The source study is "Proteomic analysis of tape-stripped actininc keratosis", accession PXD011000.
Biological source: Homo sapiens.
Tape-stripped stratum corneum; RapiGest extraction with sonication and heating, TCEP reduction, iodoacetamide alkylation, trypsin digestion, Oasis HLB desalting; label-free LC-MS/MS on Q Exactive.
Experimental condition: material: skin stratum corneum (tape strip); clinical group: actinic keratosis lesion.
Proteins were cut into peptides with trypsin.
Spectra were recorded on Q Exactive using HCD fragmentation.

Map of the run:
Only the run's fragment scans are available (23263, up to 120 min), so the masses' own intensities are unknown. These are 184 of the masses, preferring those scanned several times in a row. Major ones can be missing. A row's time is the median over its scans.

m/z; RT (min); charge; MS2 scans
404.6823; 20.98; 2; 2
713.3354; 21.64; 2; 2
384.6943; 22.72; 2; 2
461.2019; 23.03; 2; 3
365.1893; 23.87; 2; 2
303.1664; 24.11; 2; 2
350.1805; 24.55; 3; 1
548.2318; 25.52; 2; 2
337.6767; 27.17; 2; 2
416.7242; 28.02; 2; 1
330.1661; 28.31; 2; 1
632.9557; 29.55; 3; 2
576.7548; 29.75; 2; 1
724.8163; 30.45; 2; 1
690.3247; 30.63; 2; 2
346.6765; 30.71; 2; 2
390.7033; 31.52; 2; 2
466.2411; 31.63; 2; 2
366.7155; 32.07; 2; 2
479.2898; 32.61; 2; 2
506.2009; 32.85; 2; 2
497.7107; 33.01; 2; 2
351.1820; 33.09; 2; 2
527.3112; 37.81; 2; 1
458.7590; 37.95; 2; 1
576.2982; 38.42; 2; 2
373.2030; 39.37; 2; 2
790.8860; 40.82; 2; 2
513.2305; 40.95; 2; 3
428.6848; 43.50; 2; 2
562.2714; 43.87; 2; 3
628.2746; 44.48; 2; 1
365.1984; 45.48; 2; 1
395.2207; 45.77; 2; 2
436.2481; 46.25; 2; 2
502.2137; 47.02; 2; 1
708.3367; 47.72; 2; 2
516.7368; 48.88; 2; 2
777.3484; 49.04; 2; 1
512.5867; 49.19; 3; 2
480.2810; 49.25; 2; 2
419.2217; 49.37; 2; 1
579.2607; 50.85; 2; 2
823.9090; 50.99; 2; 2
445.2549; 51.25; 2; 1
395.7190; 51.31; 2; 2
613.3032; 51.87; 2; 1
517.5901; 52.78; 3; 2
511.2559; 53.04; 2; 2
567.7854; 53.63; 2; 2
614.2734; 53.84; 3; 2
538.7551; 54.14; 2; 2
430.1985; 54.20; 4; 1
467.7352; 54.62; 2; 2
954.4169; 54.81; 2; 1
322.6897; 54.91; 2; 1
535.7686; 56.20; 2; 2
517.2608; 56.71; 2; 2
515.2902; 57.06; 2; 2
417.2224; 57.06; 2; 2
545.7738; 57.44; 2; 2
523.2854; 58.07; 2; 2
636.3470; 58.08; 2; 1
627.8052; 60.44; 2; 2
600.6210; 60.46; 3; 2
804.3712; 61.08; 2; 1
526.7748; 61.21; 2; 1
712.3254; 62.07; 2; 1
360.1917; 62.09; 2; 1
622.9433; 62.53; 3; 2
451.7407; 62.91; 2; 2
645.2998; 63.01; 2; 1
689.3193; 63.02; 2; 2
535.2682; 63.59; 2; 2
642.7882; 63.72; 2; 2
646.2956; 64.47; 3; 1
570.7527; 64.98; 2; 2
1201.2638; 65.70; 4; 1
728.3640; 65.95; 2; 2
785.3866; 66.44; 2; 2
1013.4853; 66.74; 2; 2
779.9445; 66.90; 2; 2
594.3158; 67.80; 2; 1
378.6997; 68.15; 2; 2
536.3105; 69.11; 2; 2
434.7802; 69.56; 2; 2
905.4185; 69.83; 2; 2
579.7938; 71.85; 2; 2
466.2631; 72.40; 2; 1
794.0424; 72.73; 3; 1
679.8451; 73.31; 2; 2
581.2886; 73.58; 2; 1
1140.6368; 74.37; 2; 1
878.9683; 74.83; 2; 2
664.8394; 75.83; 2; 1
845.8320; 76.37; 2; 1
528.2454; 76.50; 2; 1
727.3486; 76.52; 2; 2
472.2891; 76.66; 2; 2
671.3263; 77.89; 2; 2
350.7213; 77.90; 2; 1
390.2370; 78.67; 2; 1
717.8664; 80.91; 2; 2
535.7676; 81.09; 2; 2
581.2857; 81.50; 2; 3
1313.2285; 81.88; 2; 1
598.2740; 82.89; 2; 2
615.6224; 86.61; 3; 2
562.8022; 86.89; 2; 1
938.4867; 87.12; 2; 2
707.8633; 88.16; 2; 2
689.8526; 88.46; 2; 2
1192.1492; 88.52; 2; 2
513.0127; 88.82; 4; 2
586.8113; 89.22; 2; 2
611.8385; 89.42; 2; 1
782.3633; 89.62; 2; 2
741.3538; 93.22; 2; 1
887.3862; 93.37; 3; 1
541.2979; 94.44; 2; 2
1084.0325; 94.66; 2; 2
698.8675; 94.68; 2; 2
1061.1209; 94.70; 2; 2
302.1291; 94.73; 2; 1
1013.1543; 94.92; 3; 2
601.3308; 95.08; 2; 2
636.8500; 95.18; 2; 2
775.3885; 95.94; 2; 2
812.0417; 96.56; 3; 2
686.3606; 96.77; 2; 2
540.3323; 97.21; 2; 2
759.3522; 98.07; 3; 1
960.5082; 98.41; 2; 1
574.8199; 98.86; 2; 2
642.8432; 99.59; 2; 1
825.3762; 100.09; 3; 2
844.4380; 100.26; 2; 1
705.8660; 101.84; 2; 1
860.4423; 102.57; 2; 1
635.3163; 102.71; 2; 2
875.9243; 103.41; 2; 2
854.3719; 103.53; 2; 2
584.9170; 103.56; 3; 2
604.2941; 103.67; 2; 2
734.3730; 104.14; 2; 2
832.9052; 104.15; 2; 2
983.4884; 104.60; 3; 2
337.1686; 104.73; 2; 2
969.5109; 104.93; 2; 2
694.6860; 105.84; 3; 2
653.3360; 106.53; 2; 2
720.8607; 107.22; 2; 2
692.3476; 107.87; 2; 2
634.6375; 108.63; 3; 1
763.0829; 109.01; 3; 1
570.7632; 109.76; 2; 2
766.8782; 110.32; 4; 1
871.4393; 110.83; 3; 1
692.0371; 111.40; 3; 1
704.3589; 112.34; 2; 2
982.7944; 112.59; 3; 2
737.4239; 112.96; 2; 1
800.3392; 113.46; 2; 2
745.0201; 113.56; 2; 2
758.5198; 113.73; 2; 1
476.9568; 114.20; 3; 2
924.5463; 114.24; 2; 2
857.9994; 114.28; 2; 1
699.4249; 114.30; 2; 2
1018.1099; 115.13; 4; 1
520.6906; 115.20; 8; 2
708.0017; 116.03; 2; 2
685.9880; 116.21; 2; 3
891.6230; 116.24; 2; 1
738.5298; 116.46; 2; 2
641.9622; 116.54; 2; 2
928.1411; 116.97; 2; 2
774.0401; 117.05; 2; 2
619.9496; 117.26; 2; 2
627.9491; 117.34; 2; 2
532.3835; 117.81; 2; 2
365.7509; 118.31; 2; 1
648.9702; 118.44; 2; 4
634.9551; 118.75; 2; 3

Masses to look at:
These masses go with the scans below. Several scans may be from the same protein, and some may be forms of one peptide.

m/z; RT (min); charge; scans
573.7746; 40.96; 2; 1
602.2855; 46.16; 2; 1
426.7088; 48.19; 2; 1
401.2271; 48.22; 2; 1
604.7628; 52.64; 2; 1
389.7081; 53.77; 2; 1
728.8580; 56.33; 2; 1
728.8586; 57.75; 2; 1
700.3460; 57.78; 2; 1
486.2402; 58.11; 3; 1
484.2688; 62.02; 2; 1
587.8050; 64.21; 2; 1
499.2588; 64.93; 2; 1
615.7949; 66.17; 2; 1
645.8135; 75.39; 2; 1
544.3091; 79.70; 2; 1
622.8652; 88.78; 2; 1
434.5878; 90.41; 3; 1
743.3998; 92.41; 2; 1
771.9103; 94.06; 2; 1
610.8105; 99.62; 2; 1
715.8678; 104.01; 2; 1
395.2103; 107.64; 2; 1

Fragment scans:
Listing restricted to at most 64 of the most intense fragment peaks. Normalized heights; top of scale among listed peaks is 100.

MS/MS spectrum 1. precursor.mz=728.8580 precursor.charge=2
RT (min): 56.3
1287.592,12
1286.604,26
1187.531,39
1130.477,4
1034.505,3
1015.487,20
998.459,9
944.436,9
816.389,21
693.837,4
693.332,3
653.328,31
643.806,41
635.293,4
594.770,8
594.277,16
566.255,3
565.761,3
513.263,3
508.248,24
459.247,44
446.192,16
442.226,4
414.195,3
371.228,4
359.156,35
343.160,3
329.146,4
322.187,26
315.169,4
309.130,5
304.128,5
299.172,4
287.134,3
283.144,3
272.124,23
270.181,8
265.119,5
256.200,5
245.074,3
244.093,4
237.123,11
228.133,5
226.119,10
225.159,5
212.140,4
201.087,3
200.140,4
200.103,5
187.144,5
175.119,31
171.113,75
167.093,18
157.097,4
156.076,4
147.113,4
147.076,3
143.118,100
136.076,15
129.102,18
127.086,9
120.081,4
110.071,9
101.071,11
What each peak is:
- y1 +R, 175.119
- y2 +F, 322.187
- y3 +H, 459.247
- y4 +H(cam), 653.328
- y5 +Y, 816.389
- y6 +Q, 944.436
- y7 +A, 1015.487
- y7++, 508.248
- y8++ +D, 565.761
- y9 +G, 1187.531
- y9++, 594.277
- y10 +V, 1286.604
- y10++, 643.806
- y11++ +V, 693.332
- b2 +AV, 171.113
- b3 +V, 270.181
- b5 +GD, 442.226
- b6 +A, 513.263
- b9 +QYH(cam), 998.459
- y10-NH3++, 635.293
- a2, 143.118
- int. VG-CO, 129.102
- int. VG, 157.097
- int. AQ, 200.103
- int. GDA, 244.093
- int. VGD, 272.124
- int. VGDA, 343.160
- imm. Q, 101.071
- imm. H, 110.071
- imm. F, 120.081
- imm. Y, 136.076
- y11++ M+1, 693.837
Best match: AVVGDAQYH(cam)HFR [0.80]; alternatively AVVGDAQYHH(cam)FR [0.10]

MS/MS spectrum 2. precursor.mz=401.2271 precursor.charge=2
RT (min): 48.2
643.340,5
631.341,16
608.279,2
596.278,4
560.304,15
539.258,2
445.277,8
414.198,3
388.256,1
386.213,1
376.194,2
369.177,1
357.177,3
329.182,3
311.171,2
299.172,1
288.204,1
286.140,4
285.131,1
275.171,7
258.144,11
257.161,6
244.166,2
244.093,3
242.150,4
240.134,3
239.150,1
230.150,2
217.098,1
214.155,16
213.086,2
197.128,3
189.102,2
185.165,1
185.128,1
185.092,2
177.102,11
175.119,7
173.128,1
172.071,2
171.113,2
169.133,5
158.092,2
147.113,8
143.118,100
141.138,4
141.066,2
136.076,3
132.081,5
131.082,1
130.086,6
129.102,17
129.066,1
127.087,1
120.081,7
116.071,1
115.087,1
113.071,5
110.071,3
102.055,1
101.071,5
What each peak is:
- y1 +K, 147.113
- y2 +Q, 275.171
- y3 +L, 388.256
- y4 +G, 445.277
- y5 +D, 560.304
- y6 +A, 631.341
- b1 +(cam)-L, 171.113
- b2 +A, 242.150
- b3 +D, 357.177
- b4 +G, 414.198
- y1-H2O, 129.102
- y1-NH3, 130.086
- y2-H2O, 257.161
- y2-NH3, 258.144
- a1, 143.118
- a2, 214.155
- a3, 329.182
- int. ADG, 244.093
- int. DGL, 286.140
- int. GLQ, 299.172
- imm. Q, 101.071
Best match: (cam)-LADGLQK [0.85]

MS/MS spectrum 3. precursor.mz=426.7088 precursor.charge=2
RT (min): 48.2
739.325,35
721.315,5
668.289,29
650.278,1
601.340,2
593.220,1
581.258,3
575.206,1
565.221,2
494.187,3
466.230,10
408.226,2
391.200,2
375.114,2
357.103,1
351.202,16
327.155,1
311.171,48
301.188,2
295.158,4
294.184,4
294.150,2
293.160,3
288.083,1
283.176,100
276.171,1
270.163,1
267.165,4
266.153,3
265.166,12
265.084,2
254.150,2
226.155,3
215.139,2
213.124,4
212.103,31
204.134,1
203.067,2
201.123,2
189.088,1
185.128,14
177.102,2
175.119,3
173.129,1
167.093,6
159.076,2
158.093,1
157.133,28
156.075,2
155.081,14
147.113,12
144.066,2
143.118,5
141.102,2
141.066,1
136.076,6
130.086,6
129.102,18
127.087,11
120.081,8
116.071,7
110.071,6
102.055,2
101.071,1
What each peak is:
- y1 +K, 147.113
- y2 +F, 294.184
- y3 +G, 351.202
- y4 +D, 466.230
- y5 +D, 581.258
- y6 +S, 668.289
- y7 +A, 739.325
- b2 +IA, 185.128
- y1-H2O, 129.102
- y1-NH3, 130.086
- y2-H2O, 276.171
- y6-H2O, 650.278
- y7-H2O, 721.315
- b3-H2O, 254.150
- a2, 157.133
- int. DDG, 288.083
- int. SDDG, 375.114
- imm. F, 120.081
Best match: IASDDGFK [0.99]

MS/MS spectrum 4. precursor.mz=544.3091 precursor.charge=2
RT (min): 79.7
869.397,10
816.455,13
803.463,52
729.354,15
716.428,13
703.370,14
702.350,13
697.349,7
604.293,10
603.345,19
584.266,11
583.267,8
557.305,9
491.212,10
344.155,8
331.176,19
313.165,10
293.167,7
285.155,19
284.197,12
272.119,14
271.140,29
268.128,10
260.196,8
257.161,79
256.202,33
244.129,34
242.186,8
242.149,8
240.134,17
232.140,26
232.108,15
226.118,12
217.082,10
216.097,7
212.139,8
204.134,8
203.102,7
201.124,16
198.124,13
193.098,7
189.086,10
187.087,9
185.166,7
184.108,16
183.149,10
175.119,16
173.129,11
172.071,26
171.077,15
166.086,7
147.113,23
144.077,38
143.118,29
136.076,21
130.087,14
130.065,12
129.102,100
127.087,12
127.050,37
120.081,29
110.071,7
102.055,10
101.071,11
What each peak is:
- y1 +K, 147.113
- y2 +L, 260.196
- y5 +SQQ, 603.345
- y6 +L, 716.428
- y7 +S, 803.463
- b1 +(cam)-N, 172.071
- b2 +L, 285.155
- y1-H2O, 129.102
- y1-NH3, 130.087
- y2-H2O, 242.186
- y5-H2O++, 293.167
- b2-NH3, 268.128
- a1, 144.077
- a2, 257.161
- int. SQQ, 344.155
- imm. Q, 101.071
Best match: (cam)-NLSLSQQLK [0.80]

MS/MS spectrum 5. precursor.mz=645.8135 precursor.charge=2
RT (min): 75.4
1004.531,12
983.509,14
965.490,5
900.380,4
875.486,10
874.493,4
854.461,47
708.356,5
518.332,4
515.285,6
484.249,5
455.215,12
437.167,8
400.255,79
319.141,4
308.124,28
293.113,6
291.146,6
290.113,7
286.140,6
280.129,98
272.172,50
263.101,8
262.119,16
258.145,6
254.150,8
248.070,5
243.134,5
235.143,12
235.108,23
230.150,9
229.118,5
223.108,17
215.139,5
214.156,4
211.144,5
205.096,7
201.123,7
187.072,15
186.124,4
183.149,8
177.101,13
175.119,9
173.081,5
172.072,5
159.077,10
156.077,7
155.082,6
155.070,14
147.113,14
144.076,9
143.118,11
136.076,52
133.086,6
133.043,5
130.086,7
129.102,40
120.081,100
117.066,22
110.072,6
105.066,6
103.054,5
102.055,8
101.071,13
What each peak is:
- y1 +K, 147.113
- y4 +PGV, 400.255
- y5 +D, 515.285
- y5++, 258.145
- y8 +PLE, 854.461
- y9 +E, 983.509
- b2 +(cam)-SY, 308.124
- b3 +E, 437.167
- y1-H2O, 129.102
- y1-NH3, 130.086
- y9-H2O, 965.490
- b2-H2O, 290.113
- a1, 117.066
- a2, 280.129
- int. PG, 155.082
- int. PL-CO, 183.149
- int. PL, 211.144
- int. LE-CO, 215.139
- int. LE, 243.134
- int. PGV, 254.150
- int. YE, 293.113
- int. PLED, 455.215
- imm. E, 102.055
- imm. Y, 136.076
Best match: (cam)-SYEPLEDPGVK [0.60]

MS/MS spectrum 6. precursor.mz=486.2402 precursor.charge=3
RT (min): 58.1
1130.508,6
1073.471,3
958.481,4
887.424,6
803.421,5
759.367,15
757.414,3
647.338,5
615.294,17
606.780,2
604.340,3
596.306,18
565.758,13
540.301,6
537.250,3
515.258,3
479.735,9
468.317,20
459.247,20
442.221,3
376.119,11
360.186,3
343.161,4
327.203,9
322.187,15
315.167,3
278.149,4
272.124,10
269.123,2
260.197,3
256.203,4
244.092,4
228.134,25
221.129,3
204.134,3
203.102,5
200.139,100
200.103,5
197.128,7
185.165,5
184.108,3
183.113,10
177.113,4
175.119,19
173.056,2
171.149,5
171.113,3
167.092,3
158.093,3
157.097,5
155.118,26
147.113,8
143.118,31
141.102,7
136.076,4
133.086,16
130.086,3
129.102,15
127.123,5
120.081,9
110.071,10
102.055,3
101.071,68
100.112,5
What each peak is:
- y1 +R, 175.119
- y2 +F, 322.187
- y3 +H, 459.247
- y4 +H, 596.306
- y5 +Y, 759.367
- y6 +Q, 887.424
- y7++ +A, 479.735
- y8++ +D, 537.250
- y9 +G, 1130.508
- y9++, 565.758
- y10++ +V, 615.294
- b2 +(cam)-AV, 228.134
- b3 +V, 327.203
- y1-NH3, 158.093
- y3-NH3, 442.221
- y10-NH3++, 606.780
- a1, 101.071
- a2, 200.139
- int. VG-CO, 129.102
- int. VG, 157.097
- int. GD, 173.056
- int. AQ, 200.103
- int. GDA, 244.092
- int. VGD, 272.124
- int. VGDA, 343.161
- imm. H, 110.071
- imm. F, 120.081
- imm. Y, 136.076
Best match: (cam)-AVVGDAQYHHFR [0.70]

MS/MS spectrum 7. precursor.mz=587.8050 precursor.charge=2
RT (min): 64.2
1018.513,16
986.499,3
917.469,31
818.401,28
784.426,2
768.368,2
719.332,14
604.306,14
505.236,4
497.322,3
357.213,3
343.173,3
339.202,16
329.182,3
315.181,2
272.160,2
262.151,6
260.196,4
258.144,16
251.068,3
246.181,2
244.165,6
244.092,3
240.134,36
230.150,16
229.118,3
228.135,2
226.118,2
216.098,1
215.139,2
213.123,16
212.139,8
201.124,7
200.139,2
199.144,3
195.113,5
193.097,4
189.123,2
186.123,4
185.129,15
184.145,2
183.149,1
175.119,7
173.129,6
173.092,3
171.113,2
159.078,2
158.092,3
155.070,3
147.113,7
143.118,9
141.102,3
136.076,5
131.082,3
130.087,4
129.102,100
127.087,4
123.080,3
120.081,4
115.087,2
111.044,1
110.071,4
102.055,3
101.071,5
What each peak is:
- y1 +R, 175.119
- y2 +S, 262.151
- y4 +NE, 505.236
- y5 +V, 604.306
- y6 +D, 719.332
- y7 +V, 818.401
- y8 +V, 917.469
- y9 +T, 1018.513
- b2 +(cam)-VT, 258.144
- b3 +V, 357.213
- b7, 784.426
- y1-NH3, 158.092
- b2-H2O, 240.134
- b3-H2O, 339.202
- a1, 129.102
- a2, 230.150
- int. TV-CO, 173.129
- int. VV, 199.144
- int. TV, 201.124
- int. NE-CO, 216.098
- int. NE, 244.092
- imm. E, 102.055
Best match: (cam)-VTVVDVNESR [0.85]

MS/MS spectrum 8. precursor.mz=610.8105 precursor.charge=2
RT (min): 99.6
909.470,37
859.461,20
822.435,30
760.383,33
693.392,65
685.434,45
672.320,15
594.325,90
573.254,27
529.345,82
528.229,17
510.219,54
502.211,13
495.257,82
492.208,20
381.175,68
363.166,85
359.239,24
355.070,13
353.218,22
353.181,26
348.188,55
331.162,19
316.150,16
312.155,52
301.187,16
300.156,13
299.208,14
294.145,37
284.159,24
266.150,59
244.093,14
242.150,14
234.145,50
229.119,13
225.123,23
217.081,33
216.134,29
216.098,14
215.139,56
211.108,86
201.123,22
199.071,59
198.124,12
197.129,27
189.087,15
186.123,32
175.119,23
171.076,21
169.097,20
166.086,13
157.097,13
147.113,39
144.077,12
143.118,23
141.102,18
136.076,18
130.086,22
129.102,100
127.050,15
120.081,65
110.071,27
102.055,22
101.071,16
What each peak is:
- y1 +K, 147.113
- y2 +S, 234.145
- y3 +N, 348.188
- y4 +F, 495.257
- y5 +V, 594.325
- y6 +V, 693.392
- y7 +E, 822.435
- y8 +S, 909.470
- b2 +LD(-h2o), 211.108
- b3 +T, 312.155
- b5 +SE, 528.229
- y1-H2O, 129.102
- y1-NH3, 130.086
- y2-H2O, 216.134
- y3-NH3, 331.162
- b3-H2O, 294.145
- b4-H2O, 381.175
- b5-H2O, 510.219
- a3, 284.159
- int. D(-h2o)T-CO, 171.076
- int. TS, 189.087
- int. D(-h2o)T, 199.071
- int. EV-CO, 201.123
- int. SE, 217.081
- int. EV, 229.119
- int. SEV, 316.150
- imm. E, 102.055
- imm. F, 120.081
Best match: LD(-h2o)TSEVVFNSK [0.80]

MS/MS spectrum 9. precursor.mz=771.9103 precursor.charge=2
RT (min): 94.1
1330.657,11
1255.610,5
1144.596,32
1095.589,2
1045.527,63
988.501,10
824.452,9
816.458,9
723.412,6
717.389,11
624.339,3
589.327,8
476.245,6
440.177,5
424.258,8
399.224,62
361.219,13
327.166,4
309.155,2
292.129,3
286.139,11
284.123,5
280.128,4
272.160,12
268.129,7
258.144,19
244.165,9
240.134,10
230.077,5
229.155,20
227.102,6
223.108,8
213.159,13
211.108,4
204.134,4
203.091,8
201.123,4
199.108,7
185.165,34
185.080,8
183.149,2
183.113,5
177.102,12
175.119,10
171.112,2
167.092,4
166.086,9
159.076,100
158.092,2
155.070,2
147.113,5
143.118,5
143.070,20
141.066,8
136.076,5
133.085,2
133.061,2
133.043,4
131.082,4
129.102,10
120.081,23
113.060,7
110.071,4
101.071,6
What each peak is:
- y1 +R, 175.119
- y3 +SV, 361.219
- y4 +D, 476.245
- y5 +L, 589.327
- y6 +Q, 717.389
- y7 +V, 816.458
- y9 +GD, 988.501
- y10 +G, 1045.527
- y11 +V, 1144.596
- y12 +E(cam), 1330.657
- b2 +LV, 213.159
- b3 +E(cam), 399.224
- y1-NH3, 158.092
- a2, 185.165
- int. GGD, 230.077
- imm. Q, 101.071
Best match: LVE(cam)VGGDVQLDSVR [0.80]; alternatively (cam)-LVEVGGDVQLDSVR [0.10]

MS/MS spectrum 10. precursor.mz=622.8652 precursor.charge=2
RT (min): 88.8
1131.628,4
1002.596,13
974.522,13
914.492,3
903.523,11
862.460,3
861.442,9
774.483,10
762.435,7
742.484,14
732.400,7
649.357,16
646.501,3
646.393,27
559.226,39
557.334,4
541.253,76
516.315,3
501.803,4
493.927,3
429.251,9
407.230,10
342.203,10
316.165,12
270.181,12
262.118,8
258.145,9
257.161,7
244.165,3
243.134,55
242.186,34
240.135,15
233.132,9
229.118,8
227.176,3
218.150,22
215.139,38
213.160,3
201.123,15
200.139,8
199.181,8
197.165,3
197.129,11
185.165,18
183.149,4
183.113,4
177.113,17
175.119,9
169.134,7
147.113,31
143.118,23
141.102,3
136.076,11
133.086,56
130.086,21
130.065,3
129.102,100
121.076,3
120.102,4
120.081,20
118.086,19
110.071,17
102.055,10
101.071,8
What each peak is:
- y1 +K, 147.113
- y2 +A, 218.150
- y6, 646.393
- y7 +K, 774.483
- y8 +E, 903.523
- y9 +V, 1002.596
- y9++, 501.803
- y10 +E, 1131.628
- b2 +IE, 243.134
- b3 +V, 342.203
- b8, 914.492
- y1-H2O, 129.102
- y1-NH3, 130.086
- y2-H2O, 200.139
- y2-NH3, 201.123
- a2, 215.139
- int. PFA, 316.165
- int. PFAI, 429.251
- imm. E, 102.055
- imm. F, 120.081
Best match: IEVEKPFAIAK [0.99]

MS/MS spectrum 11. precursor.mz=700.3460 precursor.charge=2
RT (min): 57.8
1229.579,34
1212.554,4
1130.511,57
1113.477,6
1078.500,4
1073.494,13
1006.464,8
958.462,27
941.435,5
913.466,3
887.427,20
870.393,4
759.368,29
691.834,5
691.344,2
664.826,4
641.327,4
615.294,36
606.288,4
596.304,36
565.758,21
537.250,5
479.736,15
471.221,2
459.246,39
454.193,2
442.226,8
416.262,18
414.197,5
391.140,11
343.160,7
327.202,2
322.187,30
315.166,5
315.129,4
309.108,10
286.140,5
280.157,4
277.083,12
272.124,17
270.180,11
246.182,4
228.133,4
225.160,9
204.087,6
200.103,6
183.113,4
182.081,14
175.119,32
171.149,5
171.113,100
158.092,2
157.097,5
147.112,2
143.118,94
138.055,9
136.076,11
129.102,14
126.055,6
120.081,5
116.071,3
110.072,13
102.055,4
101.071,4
What each peak is:
- y1 +R, 175.119
- y2 +F, 322.187
- y3 +H, 459.246
- y4 +H, 596.304
- y5 +Y, 759.368
- y6 +Q, 887.427
- y7 +A, 958.462
- y7++, 479.736
- y8 +D, 1073.494
- y8++, 537.250
- y9 +G, 1130.511
- y9++, 565.758
- y10 +V, 1229.579
- y10++, 615.294
- y11++ +V, 664.826
- b2 +AV, 171.113
- b3 +V, 270.180
- b4 +G, 327.202
- b5 +D, 442.226
- b7 +AQ, 641.327
- b10 +YHH, 1078.500
- y1-NH3, 158.092
- y6-NH3, 870.393
- y9-NH3, 1113.477
- y10-NH3, 1212.554
- y10-H2O++, 606.288
- a2, 143.118
- prec-H2O++, 691.344
- prec-NH3++, 691.834
- int. VG-CO, 129.102
- int. VG, 157.097
- int. AQ, 200.103
- int. VGD, 272.124
- int. DAQ, 315.129
- int. VGDA, 343.160
- imm. Q, 101.071
- imm. H, 110.072
- imm. F, 120.081
- imm. Y, 136.076
Best match: AVVGDAQYHHFR [0.99]

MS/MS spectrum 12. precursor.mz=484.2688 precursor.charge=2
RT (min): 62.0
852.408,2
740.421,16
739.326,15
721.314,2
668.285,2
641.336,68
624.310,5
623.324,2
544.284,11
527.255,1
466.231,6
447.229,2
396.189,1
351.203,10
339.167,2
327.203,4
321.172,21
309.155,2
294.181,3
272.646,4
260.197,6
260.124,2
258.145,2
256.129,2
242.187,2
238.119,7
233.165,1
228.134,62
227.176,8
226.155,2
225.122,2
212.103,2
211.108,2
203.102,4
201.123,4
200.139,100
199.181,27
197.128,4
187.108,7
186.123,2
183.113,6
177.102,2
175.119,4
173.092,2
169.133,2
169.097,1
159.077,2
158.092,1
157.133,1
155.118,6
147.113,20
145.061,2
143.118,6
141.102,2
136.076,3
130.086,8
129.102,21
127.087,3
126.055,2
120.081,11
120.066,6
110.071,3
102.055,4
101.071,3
What each peak is:
- y1 +R, 175.119
- y4 +NAS, 447.229
- y5 +P, 544.284
- y5++, 272.646
- y6 +P, 641.336
- y6++, 321.172
- b2 +(cam)-GL, 228.134
- b3 +V, 327.203
- y1-NH3, 158.092
- y5-NH3, 527.255
- y6-H2O, 623.324
- y6-NH3, 624.310
- a2, 200.139
- int. AS, 159.077
- int. VP-CO, 169.133
- int. VP, 197.128
- int. PN, 212.103
- int. VPP, 294.181
- int. PPN, 309.155
Best match: (cam)-GLVPPNASR [0.65]

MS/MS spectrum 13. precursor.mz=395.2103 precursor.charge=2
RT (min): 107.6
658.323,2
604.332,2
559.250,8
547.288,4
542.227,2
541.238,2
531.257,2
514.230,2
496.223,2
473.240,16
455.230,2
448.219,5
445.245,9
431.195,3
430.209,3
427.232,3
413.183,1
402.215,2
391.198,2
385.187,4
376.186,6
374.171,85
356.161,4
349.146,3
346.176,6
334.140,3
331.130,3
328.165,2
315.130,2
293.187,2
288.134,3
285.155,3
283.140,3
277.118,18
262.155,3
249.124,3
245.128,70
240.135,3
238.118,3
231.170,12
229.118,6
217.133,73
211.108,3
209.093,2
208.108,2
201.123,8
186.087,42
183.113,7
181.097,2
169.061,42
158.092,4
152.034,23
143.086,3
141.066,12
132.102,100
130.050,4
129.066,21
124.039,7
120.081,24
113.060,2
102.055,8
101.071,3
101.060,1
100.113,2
What each peak is:
- y1 +L, 132.102
- y2 +V, 231.170
- y5 +PFE, 604.332
- b2 +GQ, 186.087
- b3 +P, 283.140
- b4 +F, 430.209
- b5 +E, 559.250
- b6 +V, 658.323
- b2-NH3, 169.061
- b4-NH3, 413.183
- b5-H2O, 541.238
- b5-NH3, 542.227
- a2, 158.092
- a4, 402.215
- a5, 531.257
- int. PFE-H2O, 356.161
- int. PFE, 374.171
- int. FEV, 376.186
- int. PFEV, 473.240
- imm. Q, 101.071
- imm. E, 102.055
- imm. F, 120.081
Best match: GQPFEVL [0.95]

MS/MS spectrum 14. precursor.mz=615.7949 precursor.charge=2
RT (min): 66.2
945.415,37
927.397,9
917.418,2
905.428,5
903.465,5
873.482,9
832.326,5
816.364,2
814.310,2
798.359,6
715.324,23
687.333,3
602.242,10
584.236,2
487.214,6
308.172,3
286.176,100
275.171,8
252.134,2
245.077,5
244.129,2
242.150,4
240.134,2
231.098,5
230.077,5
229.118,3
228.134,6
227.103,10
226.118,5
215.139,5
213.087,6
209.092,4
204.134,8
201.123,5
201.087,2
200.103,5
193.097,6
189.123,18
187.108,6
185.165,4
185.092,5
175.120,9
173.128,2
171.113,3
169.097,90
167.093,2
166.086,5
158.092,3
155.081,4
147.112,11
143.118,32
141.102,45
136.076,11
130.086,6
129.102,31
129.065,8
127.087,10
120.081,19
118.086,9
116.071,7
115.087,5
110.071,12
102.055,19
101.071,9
What each peak is:
- y1 +V, 118.086
- y2 +A, 189.123
- y3 +P, 286.176
- b2 +AG, 129.065
- b5 +DKD, 487.214
- b6 +D, 602.242
- b7 +I, 715.324
- b9 +TE, 945.415
- y2-H2O, 171.113
- b6-H2O, 584.236
- b8-H2O, 798.359
- b9-H2O, 927.397
- a2, 101.071
- a7, 687.333
- a9, 917.418
- imm. E, 102.055
Best match: AGDKDDITEPAV [0.99]

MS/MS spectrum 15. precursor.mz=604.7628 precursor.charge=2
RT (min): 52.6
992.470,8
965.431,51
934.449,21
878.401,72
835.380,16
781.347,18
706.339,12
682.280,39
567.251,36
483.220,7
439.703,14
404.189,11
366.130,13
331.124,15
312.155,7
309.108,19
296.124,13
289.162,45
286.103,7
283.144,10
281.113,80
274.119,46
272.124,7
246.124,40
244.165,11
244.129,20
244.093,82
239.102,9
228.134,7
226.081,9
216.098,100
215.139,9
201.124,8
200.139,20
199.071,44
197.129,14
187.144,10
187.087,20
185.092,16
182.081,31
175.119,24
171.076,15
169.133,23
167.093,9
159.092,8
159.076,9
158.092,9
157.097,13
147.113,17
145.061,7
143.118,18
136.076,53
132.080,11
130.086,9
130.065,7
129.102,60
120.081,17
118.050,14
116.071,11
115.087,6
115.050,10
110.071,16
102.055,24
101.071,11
What each peak is:
- y1 +R, 175.119
- y3 +GG, 289.162
- y4 +D, 404.189
- y5 +Y, 567.251
- y6 +D, 682.280
- y7 +V, 781.347
- y8 +P, 878.401
- y8++, 439.703
- y9 +S, 965.431
- y9++, 483.220
- b1 +(cam)-G, 115.050
- b2 +E, 244.093
- b3 +S, 331.124
- y1-NH3, 158.092
- b2-H2O, 226.081
- a2, 216.098
- int. SP-CO, 157.097
- int. PV-CO, 169.133
- int. SP, 185.092
- int. PV, 197.129
- int. PVD, 312.155
- imm. E, 102.055
- imm. Y, 136.076
Best match: (cam)-GESPVDYDGGR [0.70]; alternatively GE(cam)SPVDYDGGR [0.15]

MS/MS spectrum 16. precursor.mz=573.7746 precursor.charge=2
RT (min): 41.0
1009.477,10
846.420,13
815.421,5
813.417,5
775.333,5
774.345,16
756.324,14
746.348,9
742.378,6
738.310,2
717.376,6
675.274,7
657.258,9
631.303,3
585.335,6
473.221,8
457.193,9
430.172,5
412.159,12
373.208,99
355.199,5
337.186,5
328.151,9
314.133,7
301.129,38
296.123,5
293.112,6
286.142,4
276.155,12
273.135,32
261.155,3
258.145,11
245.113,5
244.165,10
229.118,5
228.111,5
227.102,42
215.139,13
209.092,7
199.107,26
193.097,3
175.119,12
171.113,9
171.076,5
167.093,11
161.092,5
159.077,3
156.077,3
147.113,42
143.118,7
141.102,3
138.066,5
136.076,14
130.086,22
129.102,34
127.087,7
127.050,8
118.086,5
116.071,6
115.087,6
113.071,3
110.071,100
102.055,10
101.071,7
What each peak is:
- y1 +K, 147.113
- y2 +E, 276.155
- y3 +P, 373.208
- y7, 717.376
- y8 +E, 846.420
- y9 +Y, 1009.477
- b2 +HY, 301.129
- b3 +E, 430.172
- b6 +GST, 675.274
- b7 +V, 774.345
- y1-H2O, 129.102
- y1-NH3, 130.086
- y2-H2O, 258.145
- y3-H2O, 355.199
- b3-H2O, 412.159
- b6-H2O, 657.258
- b7-H2O, 756.324
- a2, 273.135
- a7, 746.348
- int. PE-CO, 199.107
- int. PE-H2O, 209.092
- int. PE, 227.102
- int. YE, 293.112
- imm. E, 102.055
- imm. H, 110.071
- imm. Y, 136.076
Best match: HYEGSTVPEK [0.99]

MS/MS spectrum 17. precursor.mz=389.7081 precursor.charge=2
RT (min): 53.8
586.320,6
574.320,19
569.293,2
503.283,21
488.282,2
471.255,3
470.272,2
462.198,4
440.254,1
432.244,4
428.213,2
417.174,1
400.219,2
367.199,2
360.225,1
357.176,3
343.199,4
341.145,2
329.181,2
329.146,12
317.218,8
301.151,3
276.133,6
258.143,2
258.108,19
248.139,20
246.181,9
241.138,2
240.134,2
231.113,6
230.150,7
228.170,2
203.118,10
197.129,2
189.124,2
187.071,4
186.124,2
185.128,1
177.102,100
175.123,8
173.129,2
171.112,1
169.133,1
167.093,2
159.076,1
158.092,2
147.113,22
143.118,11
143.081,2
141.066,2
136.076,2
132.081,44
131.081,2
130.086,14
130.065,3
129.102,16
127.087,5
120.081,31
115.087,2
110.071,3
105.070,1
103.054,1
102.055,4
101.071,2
What each peak is:
- y1 +K, 147.113
- y2 +V, 246.181
- y3 +A, 317.218
- y4 +D, 432.244
- y5 +A, 503.283
- y6 +A, 574.320
- b2 +(cam)-FA, 276.133
- b4 +AD, 462.198
- y1-H2O, 129.102
- y1-NH3, 130.086
- y2-H2O, 228.170
- a1, 177.102
- a2, 248.139
- int. AA-CO, 115.087
- int. AA, 143.081
- int. AV-CO, 143.118
- int. AD-CO, 159.076
- int. AV, 171.112
- int. AD, 187.071
- int. AAD, 258.108
- int. AADA, 329.146
- int. ADAV, 357.176
- imm. F, 120.081
Best match: (cam)-FAADAVK [0.90]

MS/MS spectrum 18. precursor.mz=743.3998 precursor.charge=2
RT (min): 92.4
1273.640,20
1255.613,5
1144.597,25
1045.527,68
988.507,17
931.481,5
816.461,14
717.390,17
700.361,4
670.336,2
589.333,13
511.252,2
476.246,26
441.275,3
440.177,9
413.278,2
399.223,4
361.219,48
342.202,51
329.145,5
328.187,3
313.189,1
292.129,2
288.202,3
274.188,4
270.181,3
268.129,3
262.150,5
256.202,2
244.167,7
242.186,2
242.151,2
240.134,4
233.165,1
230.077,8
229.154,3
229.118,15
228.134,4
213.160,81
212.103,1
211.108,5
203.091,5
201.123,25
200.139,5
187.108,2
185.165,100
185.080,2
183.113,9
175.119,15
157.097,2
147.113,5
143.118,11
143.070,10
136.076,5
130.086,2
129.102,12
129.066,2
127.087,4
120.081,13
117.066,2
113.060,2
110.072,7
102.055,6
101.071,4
What each peak is:
- y1 +R, 175.119
- y2 +V, 274.188
- y3 +S, 361.219
- y4 +D, 476.246
- y5 +L, 589.333
- y6 +Q, 717.390
- y7 +V, 816.461
- y8 +D, 931.481
- y9 +G, 988.507
- y10 +G, 1045.527
- y11 +V, 1144.597
- y12 +E, 1273.640
- b2 +LV, 213.160
- b3 +E, 342.202
- b4 +V, 441.275
- b7 +GGD, 670.336
- y6-NH3, 700.361
- a2, 185.165
- a4, 413.278
- int. VG-CO, 129.102
- int. VG, 157.097
- int. SV, 187.108
- int. VQ-CO, 200.139
- int. VE-CO, 201.123
- int. VE-H2O, 211.108
- int. VQ, 228.134
- int. VE, 229.118
- int. GGD, 230.077
- int. QL, 242.151
- int. VEV, 328.187
- int. VGGD, 329.145
- imm. Q, 101.071
- imm. E, 102.055
Best match: LVEVGGDVQLDSVR [0.99]

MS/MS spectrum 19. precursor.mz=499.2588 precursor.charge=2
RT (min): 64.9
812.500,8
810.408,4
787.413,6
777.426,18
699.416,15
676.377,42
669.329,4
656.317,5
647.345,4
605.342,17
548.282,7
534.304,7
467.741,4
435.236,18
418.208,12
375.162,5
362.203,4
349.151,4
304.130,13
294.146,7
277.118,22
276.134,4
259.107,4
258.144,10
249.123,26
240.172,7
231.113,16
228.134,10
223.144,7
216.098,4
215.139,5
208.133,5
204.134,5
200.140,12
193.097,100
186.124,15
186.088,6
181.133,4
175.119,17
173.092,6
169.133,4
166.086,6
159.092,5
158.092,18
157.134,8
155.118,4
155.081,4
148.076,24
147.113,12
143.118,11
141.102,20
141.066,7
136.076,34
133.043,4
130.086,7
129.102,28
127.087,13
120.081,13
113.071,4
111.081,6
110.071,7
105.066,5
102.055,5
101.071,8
What each peak is:
- y1 +R, 175.119
- y3 +PY, 435.236
- y4 +V, 534.304
- y5 +A, 605.342
- y6 +A, 676.377
- y7 +T, 777.426
- y1-NH3, 158.092
- y3-NH3, 418.208
- b2-H2O, 304.130
- b3-H2O, 375.162
- a1, 193.097
- a2, 294.146
- int. TA-H2O, 155.081
- int. TA, 173.092
- imm. Y, 136.076
Best match: (cam)-YTAAVPYR [0.90]

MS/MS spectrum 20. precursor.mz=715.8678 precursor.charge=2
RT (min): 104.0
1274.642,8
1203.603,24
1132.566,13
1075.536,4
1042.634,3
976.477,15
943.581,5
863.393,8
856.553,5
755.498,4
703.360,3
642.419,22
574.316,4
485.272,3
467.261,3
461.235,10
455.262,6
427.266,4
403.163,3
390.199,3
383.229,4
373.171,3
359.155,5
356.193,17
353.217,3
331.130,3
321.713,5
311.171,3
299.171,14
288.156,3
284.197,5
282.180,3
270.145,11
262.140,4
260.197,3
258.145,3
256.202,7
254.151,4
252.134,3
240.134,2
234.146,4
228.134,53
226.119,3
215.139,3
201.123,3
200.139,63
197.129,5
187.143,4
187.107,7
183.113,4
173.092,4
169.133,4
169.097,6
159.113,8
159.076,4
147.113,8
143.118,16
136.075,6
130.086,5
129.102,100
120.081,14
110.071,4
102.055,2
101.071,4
What each peak is:
- y1 +K, 147.113
- y2 +D, 262.140
- y3 +Q, 390.199
- y4 +A, 461.235
- y5 +L, 574.316
- y6 +E, 703.360
- y7 +C(cam), 863.393
- y8 +L, 976.477
- y9 +V, 1075.536
- y10 +G, 1132.566
- y11 +A, 1203.603
- y12 +A, 1274.642
- b2 +(cam)-VA, 228.134
- b3 +A, 299.171
- b4 +G, 356.193
- b5 +V, 455.262
- y1-NH3, 130.086
- y3-NH3, 373.171
- a1, 129.102
- a2, 200.139
- a5, 427.266
- int. LC(cam)E, 403.163
- imm. Q, 101.071
- imm. E, 102.055
Best match: (cam)-VAAGVLC(cam)ELAQDK [0.90]

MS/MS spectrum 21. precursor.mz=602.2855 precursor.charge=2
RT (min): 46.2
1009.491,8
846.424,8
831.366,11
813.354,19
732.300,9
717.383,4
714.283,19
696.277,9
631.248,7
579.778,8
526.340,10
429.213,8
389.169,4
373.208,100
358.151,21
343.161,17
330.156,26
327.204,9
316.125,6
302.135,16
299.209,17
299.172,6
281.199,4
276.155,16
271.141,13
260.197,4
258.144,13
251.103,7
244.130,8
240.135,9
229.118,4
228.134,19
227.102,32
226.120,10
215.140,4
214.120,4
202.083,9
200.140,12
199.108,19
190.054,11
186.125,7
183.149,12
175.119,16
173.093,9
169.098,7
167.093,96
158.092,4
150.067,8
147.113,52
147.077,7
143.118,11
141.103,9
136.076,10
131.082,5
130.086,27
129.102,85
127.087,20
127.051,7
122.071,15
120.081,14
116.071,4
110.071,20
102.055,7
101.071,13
Relative to scan 16, the neutral mass is about 57.02 Da heavier. Shared peaks include that scan's y1, y2, y3, y7, y8 and y9. Shifted by that mass: that scan's b2 to 358.151, b6 to 732.300, b7 to 831.366.
What each peak is:
- y1 +K, 147.113
- y2 +E, 276.155
- y3 +P, 373.208
- y7, 717.383
- y8 +E, 846.424
- y9 +Y, 1009.491
- b2 +(cam)-HY, 358.151
- b5 +EGS, 631.248
- b5++, 316.125
- b6 +T, 732.300
- b7 +V, 831.366
- y1-H2O, 129.102
- y1-NH3, 130.086
- y2-H2O, 258.144
- b6-H2O, 714.283
- b7-H2O, 813.354
- a1, 167.093
- a2, 330.156
- int. PE-CO, 199.108
- int. PE, 227.102
- imm. E, 102.055
- imm. H, 110.071
- imm. Y, 136.076
Best match: (cam)-HYEGSTVPEK [0.55]; alternatively H(cam)YEGSTVPEK [0.35]

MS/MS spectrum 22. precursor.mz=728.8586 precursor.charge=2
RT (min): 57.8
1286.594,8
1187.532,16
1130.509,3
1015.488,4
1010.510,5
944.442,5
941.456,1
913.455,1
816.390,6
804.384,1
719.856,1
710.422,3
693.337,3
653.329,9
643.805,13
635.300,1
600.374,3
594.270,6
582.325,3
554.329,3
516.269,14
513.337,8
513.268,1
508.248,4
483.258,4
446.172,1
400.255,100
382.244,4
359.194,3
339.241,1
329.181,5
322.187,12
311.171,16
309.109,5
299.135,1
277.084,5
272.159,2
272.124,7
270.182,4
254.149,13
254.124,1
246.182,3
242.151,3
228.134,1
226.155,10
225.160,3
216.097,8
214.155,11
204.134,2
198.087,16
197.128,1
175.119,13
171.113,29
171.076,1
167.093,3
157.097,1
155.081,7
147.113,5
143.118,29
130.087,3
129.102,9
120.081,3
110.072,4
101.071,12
Against scan 11, this peptide measures about 57.03 Da heavier. Shared peaks include scan 11's b2, b3, y1 and y2. Shifted by that mass: scan 11's y3 to 516.269, y4 to 653.329, y5 to 816.390, y6 to 944.442, y7 to 1015.488.
What each peak is:
- y1 +R, 175.119
- y2 +F, 322.187
- y3 +H(cam), 516.269
- y4 +H, 653.329
- y5 +Y, 816.390
- y6 +Q, 944.442
- y7 +A, 1015.488
- y7++, 508.248
- y8 +D, 1130.509
- y9 +G, 1187.532
- y9++, 594.270
- y10 +V, 1286.594
- y10++, 643.805
- y11++ +V, 693.337
- b2 +AV, 171.113
- b3 +V, 270.182
- b6 +GDA, 513.268
- b8 +QY, 804.384
- b9 +H, 941.456
- y10-NH3++, 635.300
- a2, 143.118
- a9, 913.455
- prec-H2O++, 719.856
- int. VGD, 272.124
- imm. Q, 101.071
- imm. H, 110.072
- imm. F, 120.081
Best match: AVVGDAQYHH(cam)FR [0.90]

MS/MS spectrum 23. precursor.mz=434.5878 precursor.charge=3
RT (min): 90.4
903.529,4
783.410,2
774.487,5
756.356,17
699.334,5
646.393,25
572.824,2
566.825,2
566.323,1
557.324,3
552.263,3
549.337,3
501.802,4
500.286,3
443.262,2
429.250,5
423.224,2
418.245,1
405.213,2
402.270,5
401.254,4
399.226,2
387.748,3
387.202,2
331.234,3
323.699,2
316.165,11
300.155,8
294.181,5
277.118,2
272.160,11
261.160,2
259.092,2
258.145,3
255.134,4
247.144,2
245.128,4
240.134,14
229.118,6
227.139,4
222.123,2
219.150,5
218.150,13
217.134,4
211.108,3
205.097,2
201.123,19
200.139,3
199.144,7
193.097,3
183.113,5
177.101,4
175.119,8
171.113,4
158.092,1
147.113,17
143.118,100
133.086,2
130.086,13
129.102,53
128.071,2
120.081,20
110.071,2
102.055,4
Relative to scan 10, the neutral mass is about 57.03 Da heavier. The peaks in common include scan 10's y1, y2, y6, y7, y8 and y9++. Shifted by that mass: that scan's b2 to 300.155, b3 to 399.226.
What each peak is:
- y1 +K, 147.113
- y2 +A, 218.150
- y3 +I, 331.234
- y4 +A, 402.270
- y5 +F, 549.337
- y6 +P, 646.393
- y6++, 323.699
- y7 +K, 774.487
- y7++, 387.748
- y8 +E, 903.529
- y9++ +V, 501.802
- y10++ +E, 566.323
- b1 +(cam)-I, 171.113
- b2 +E, 300.155
- b3 +V, 399.226
- y1-H2O, 129.102
- y1-NH3, 130.086
- y2-H2O, 200.139
- y2-NH3, 201.123
- y8-H2O++, 443.262
- y10-H2O++, 557.324
- a1, 143.118
- a2, 272.160
- int. EV-H2O, 211.108
- int. PF-CO, 217.134
- int. EV, 229.118
- int. EK-H2O, 240.134
- int. PF, 245.128
- int. EK, 258.145
- int. PFA, 316.165
- int. PFAI, 429.250
- int. PFAIA, 500.286
- imm. E, 102.055
- imm. F, 120.081
- y10++ M+1, 566.825
Best match: (cam)-IEVEKPFAIAK [0.90]

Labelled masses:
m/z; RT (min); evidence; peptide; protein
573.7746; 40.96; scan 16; HYEGSTVPEK; HP
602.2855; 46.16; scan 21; (cam)-HYEGSTVPEK (site uncertain); HP
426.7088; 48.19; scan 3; IASDDGFK; LGALS7
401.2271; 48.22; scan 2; (cam)-LADGLQK; JUP
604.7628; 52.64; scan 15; (cam)-GESPVDYDGGR (site uncertain); PDIA6
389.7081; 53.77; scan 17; (cam)-FAADAVK; TALDO1
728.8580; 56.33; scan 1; AVVGDAQYH(cam)HFR (site uncertain); LGALS7
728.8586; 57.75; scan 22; AVVGDAQYHH(cam)FR; LGALS7
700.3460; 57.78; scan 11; AVVGDAQYHHFR; LGALS7
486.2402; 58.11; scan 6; (cam)-AVVGDAQYHHFR (uncertain); LGALS7, if the peptide is right
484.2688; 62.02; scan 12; (cam)-GLVPPNASR (uncertain); LGALS7, if the peptide is right
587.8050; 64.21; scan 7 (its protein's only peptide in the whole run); (cam)-VTVVDVNESR; UGDH (rests on one peptide)
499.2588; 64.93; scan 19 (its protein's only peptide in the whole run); (cam)-YTAAVPYR; DHCR7 (rests on one peptide)
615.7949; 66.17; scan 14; AGDKDDITEPAV; JUP
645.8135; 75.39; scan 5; (cam)-SYEPLEDPGVK (uncertain); TALDO1, if the peptide is right
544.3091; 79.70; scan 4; (cam)-NLSLSQQLK (uncertain); PGM2, if the peptide is right
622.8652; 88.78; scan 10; IEVEKPFAIAK; PPIB
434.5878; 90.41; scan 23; (cam)-IEVEKPFAIAK; PPIB
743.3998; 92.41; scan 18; LVEVGGDVQLDSVR; LGALS7
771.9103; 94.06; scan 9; LVE(cam)VGGDVQLDSVR (site uncertain); LGALS7
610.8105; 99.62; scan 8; LD(-h2o)TSEVVFNSK (uncertain); LGALS7, if the peptide is right
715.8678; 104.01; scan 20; (cam)-VAAGVLC(cam)ELAQDK; JUP (or a close relative)
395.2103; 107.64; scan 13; GQPFEVL; LGALS7

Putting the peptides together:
- Scans 1, 3, 9, 11, 13, 18 and 22: 4 peptides of Galectin-7 (LGALS7, P47929). These scans cover residues 84-90, 92-111 and 121-134 of its 136 residues. Scans 6, 8 and 12 may belong here too.
- Scans 2, 14 and 20: 3 peptides of Junction plakoglobin (JUP, P14923). These scans cover residues 266-272, 445-456 and 603-615 of its 745 residues. 1 of the peptides could also come from a close relative.